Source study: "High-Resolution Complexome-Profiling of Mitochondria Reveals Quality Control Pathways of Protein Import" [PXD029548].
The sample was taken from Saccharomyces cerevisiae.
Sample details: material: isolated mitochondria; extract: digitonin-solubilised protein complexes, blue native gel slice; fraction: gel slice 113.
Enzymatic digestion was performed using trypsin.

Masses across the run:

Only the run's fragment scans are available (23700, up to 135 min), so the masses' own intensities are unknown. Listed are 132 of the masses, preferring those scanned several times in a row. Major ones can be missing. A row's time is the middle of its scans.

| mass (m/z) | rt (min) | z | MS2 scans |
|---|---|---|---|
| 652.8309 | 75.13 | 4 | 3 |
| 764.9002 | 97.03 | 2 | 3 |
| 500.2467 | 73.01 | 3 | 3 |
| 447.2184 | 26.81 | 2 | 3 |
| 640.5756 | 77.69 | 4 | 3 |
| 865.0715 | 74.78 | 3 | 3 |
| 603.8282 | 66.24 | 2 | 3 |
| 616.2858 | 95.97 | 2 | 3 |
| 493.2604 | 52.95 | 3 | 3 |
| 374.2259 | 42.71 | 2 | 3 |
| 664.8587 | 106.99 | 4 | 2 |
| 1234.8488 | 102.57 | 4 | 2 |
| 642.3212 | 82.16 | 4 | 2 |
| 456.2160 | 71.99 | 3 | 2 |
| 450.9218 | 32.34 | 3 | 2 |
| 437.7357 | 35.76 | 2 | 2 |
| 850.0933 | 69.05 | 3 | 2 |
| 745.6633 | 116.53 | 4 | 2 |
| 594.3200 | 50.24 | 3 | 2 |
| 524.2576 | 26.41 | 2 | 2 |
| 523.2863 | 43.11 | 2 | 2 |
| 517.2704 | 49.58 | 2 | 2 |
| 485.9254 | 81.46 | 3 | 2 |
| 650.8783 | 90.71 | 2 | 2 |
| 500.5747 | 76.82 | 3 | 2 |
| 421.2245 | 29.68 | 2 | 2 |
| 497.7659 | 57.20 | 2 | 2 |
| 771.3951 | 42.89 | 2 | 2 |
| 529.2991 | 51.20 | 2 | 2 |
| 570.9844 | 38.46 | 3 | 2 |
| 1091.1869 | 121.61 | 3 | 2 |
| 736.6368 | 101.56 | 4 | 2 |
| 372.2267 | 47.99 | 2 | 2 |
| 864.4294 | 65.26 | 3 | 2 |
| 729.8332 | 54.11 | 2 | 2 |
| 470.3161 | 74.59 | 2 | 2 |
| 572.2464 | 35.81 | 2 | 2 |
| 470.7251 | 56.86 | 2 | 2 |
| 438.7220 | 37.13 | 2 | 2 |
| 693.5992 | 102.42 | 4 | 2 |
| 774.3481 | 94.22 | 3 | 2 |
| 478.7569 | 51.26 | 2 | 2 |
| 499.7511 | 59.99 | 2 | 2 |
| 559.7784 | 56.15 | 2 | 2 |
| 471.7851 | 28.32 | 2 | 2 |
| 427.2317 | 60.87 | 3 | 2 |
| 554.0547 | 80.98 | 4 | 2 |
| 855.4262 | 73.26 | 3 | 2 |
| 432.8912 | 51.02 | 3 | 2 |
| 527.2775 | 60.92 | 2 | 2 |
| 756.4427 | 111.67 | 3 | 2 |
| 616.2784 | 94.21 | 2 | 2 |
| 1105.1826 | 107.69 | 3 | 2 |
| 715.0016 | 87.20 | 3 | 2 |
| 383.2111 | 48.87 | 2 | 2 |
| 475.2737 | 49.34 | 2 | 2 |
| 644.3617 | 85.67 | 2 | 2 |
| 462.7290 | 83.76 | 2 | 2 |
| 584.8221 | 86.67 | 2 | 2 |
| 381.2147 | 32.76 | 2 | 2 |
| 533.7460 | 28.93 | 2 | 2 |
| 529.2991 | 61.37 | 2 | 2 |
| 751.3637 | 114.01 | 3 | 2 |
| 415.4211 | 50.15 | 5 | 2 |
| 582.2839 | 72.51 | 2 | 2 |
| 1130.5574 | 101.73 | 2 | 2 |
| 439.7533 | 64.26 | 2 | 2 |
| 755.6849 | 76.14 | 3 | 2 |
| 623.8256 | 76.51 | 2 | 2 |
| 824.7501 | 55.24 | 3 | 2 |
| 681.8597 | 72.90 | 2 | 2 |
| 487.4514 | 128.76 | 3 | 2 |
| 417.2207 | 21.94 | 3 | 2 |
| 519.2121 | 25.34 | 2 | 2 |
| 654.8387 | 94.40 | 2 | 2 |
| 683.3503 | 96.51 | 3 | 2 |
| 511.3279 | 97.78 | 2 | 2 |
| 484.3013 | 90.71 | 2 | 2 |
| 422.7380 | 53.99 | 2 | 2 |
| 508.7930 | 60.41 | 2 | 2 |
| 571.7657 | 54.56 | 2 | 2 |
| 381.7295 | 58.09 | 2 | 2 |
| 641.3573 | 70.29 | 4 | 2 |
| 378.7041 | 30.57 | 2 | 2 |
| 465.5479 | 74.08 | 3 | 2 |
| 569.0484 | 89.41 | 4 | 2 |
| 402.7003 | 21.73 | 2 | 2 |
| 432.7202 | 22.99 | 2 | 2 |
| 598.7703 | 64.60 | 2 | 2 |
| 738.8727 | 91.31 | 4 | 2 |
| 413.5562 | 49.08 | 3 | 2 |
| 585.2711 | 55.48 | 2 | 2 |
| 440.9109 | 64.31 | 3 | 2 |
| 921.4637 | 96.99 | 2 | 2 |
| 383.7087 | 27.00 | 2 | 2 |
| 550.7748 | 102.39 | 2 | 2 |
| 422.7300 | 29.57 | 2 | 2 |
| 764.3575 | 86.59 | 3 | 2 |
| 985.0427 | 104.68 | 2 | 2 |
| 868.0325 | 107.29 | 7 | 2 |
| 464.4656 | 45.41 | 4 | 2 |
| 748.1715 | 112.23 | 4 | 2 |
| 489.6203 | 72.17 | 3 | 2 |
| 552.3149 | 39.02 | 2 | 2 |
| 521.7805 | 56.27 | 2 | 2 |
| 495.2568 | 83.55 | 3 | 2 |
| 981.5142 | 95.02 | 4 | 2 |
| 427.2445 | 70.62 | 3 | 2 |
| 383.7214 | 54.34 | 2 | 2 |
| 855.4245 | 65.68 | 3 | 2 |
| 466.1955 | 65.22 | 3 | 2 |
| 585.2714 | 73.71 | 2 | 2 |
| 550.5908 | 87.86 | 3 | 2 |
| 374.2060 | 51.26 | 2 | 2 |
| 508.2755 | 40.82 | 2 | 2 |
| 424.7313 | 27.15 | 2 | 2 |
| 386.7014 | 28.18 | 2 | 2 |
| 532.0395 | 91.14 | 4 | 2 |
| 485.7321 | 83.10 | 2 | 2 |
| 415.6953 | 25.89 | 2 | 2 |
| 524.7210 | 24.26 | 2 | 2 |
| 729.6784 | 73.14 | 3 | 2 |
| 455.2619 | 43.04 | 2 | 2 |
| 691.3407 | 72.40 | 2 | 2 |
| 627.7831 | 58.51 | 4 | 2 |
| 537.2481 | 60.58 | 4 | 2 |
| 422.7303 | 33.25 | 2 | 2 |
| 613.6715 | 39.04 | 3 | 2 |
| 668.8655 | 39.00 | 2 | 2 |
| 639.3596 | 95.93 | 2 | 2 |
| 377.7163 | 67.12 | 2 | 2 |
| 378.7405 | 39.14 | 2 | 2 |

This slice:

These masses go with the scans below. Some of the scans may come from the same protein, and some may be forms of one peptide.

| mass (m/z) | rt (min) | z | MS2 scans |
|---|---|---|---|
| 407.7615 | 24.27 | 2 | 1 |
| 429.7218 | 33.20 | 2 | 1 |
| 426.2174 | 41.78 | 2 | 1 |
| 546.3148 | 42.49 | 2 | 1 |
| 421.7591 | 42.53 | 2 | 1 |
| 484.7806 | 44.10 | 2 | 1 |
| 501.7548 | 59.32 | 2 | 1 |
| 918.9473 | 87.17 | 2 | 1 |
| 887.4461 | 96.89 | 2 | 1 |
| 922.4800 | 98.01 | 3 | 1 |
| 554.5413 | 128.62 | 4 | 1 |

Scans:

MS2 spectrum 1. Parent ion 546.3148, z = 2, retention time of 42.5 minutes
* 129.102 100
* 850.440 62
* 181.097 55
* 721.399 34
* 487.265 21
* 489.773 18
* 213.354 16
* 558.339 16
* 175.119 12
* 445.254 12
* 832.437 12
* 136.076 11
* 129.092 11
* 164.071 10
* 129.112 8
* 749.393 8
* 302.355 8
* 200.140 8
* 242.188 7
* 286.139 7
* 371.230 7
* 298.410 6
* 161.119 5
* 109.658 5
Top candidate: IKEYIVNGR (prob. 99%)
Peak identities: {"850.440": "y7", "721.399": "y6", "489.773": "y8(2+)", "558.339": "y5", "175.119": "y1", "445.254": "y4", "832.437": "y7-18", "136.076": "Imm-Y", "129.112": "Imm-R", "242.188": "b2", "371.230": "b3"}

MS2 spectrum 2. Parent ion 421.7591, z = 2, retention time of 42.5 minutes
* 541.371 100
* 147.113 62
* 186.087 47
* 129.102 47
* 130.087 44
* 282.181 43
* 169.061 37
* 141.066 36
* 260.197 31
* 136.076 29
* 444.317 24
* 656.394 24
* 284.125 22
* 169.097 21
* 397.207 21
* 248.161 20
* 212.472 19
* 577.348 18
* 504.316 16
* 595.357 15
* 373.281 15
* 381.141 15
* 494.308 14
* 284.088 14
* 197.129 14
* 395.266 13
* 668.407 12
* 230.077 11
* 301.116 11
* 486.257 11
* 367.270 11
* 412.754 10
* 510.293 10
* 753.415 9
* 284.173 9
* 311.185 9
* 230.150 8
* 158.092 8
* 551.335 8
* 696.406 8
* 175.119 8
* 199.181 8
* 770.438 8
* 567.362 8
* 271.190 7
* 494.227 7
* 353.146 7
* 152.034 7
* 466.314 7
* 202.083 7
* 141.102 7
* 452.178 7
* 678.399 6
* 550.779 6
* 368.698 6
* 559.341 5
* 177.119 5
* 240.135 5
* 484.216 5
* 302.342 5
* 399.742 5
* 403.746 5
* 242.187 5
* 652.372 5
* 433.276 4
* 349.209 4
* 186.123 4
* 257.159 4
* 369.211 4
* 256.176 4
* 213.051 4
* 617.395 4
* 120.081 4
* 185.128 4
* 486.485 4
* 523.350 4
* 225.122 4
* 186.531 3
Top candidate: (+27.99)-RVPLTTK (prob. 70%); anything else (prob. 30%)
Peak identities: {"147.113": "y1", "129.102": "y1-18", "130.087": "y1-17", "248.161": "y2", "577.348": "b5-18", "595.357": "b5", "494.308": "b4", "668.407": "a6", "412.754": "prec-18(2+)", "284.173": "b2", "230.150": "y2-18", "696.406": "b6", "567.362": "a5", "466.314": "a4", "678.399": "b6-18", "559.341": "y5", "349.209": "y3", "256.176": "a2"}

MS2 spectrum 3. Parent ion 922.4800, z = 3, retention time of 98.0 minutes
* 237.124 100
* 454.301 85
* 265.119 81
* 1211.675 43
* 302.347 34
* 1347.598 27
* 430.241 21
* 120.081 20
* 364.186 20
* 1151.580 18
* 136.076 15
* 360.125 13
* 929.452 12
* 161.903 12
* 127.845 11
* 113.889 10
Top candidate: TYVTPDM(+15.99)VNFELKPYVNANVPPLK (prob. 60%); anything else (prob. 40%)
Peak identities: {"237.124": "a2", "454.301": "y4", "265.119": "b2", "1211.675": "y11", "120.081": "Imm-F", "364.186": "b3", "136.076": "Imm-Y", "360.125": "int(PDM(+15.99))"}

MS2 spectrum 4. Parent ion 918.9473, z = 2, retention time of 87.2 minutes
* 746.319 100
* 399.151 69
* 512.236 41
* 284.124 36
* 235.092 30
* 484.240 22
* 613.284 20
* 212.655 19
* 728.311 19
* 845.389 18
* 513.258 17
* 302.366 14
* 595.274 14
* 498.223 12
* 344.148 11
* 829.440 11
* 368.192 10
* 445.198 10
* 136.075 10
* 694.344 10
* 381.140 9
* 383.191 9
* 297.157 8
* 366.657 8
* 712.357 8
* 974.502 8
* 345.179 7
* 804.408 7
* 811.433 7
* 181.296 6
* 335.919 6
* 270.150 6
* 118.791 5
Top candidate: not identified

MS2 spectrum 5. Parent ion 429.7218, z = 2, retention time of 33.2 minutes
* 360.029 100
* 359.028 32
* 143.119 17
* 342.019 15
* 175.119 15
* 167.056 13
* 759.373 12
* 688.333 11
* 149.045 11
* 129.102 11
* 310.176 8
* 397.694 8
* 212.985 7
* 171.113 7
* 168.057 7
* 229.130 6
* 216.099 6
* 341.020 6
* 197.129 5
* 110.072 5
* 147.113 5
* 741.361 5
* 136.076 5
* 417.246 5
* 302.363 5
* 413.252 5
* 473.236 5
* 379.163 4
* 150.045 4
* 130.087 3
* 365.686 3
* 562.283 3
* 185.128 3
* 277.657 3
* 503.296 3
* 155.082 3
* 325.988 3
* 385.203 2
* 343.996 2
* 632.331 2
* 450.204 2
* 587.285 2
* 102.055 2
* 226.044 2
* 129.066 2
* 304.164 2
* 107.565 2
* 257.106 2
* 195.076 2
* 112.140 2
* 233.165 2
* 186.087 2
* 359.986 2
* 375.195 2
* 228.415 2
Top candidate: VATNYYK (prob. 99%)
Peak identities: {"143.119": "a2", "759.373": "y6", "688.333": "y5", "129.102": "y1-18", "310.176": "y2", "171.113": "b2", "147.113": "y1", "741.361": "y6-18", "136.076": "Imm-Y", "473.236": "y3", "379.163": "int(TNY)", "130.087": "y1-17", "587.285": "y4"}

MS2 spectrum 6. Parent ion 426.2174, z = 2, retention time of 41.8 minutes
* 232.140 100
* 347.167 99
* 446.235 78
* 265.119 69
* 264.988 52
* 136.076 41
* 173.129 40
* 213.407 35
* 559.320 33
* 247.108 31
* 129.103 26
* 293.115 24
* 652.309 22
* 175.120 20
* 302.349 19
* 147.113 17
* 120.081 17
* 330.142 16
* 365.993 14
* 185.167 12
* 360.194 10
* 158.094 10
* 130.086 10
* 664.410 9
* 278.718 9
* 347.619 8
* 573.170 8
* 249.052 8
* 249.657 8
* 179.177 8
Top candidate: EYIVN(+0.98)GR (prob. 99%)
Peak identities: {"232.140": "y2", "347.167": "y3", "446.235": "y4", "265.119": "a2", "136.076": "Imm-Y", "559.320": "y5", "293.115": "b2", "175.120": "y1", "330.142": "y3-17", "158.094": "y1-17"}

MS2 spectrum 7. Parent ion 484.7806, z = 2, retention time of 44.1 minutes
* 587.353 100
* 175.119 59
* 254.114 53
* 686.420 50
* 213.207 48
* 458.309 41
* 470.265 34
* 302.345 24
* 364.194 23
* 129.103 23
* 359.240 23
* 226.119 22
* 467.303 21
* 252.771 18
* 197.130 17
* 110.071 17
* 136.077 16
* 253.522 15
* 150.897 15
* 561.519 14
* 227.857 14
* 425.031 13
Top candidate: unknown

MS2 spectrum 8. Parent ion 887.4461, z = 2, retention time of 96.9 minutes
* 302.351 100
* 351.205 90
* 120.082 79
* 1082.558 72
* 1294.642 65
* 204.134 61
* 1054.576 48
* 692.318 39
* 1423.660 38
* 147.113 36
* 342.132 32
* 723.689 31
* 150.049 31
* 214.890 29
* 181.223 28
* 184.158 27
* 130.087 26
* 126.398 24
Top candidate: (-17.03)-QITLRPENFPDEFGK (prob. 90%)
Peak identities: {"351.205": "y3", "120.082": "Imm-F", "1082.558": "b9", "1294.642": "b11", "204.134": "y2", "692.318": "y6", "1423.660": "b12", "147.113": "y1", "342.132": "int(PDE)", "130.087": "y1-17"}

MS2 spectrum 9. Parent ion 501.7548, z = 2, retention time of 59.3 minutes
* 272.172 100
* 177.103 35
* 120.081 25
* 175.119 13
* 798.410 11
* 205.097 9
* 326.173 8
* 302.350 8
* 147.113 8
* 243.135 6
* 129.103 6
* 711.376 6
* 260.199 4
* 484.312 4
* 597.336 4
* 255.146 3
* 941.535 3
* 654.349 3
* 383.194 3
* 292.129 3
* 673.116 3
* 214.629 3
Top candidate: GFSGGPLDPR (prob. 99%)
Peak identities: {"272.172": "y2", "177.103": "a2", "120.081": "Imm-F", "175.119": "y1", "798.410": "y8", "205.097": "b2", "326.173": "int(PLD)", "711.376": "y7", "597.336": "y5", "255.146": "y2-17", "383.194": "int(GPLD)", "292.129": "b3"}

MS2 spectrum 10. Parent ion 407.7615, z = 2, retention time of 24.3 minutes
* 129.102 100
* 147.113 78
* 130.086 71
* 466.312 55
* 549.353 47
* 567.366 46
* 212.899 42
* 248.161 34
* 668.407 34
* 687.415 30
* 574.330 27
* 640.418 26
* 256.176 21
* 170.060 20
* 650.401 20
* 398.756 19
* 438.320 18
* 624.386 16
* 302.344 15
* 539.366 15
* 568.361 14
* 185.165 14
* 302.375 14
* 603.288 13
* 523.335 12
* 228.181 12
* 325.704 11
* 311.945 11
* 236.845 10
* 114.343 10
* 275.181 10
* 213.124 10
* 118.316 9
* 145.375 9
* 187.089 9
Top candidate: RVPLTTK (prob. 95%)
Peak identities: {"129.102": "y1-18", "147.113": "y1", "130.086": "y1-17", "466.312": "b4", "549.353": "b5-18", "567.366": "b5", "248.161": "y2", "668.407": "b6", "640.418": "a6", "256.176": "b2", "650.401": "b6-18", "398.756": "prec-18(2+)", "438.320": "a4", "539.366": "a5", "228.181": "a2", "325.704": "b6-18(2+)", "275.181": "b5-18(2+)"}

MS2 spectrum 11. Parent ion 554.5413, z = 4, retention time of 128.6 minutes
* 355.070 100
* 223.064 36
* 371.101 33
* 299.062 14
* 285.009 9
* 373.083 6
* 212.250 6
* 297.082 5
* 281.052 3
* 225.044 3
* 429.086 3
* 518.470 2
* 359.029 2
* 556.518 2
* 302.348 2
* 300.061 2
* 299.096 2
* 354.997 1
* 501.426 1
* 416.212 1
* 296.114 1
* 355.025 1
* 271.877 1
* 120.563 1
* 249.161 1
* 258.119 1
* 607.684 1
Top candidate: no reliable match

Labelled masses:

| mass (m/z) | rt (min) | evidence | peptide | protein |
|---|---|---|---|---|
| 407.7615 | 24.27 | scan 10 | RVPLTTK | MRPL27 |
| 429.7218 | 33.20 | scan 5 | VATNYYK | RSM22 |
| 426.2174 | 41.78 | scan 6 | EYIVN(+0.98)GR | MRPL27 |
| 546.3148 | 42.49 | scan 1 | IKEYIVNGR | MRPL27 |
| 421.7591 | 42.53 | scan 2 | (+27.99)-RVPLTTK (uncertain) | MRPL27, if the peptide is right |
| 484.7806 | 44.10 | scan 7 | not assigned | - |
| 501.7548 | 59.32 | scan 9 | GFSGGPLDPR | MRPL27 |
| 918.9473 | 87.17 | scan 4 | not assigned | - |
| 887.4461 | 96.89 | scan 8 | (-17.03)-QITLRPENFPDEFGK | RSM22 |
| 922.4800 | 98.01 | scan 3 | TYVTPDM(+15.99)VNFELKPYVNANVPPLK (uncertain) | MRPL27, if the peptide is right |
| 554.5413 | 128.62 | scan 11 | not assigned | - |

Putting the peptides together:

- Scans 1, 6, 9 and 10: 4 peptides of Large ribosomal subunit protein mL41 (MRPL27, P36526). These scans cover residues 40-46, 107-116 and 122-130 of its 146 residues. Scans 2 and 3 may belong here too.
- Scans 5 and 8: 2 peptides of Ribosome assembly protein RSM22, mitochondrial (RSM22, P36056). These scans cover residues 104-110 and 325-339 of its 628 residues.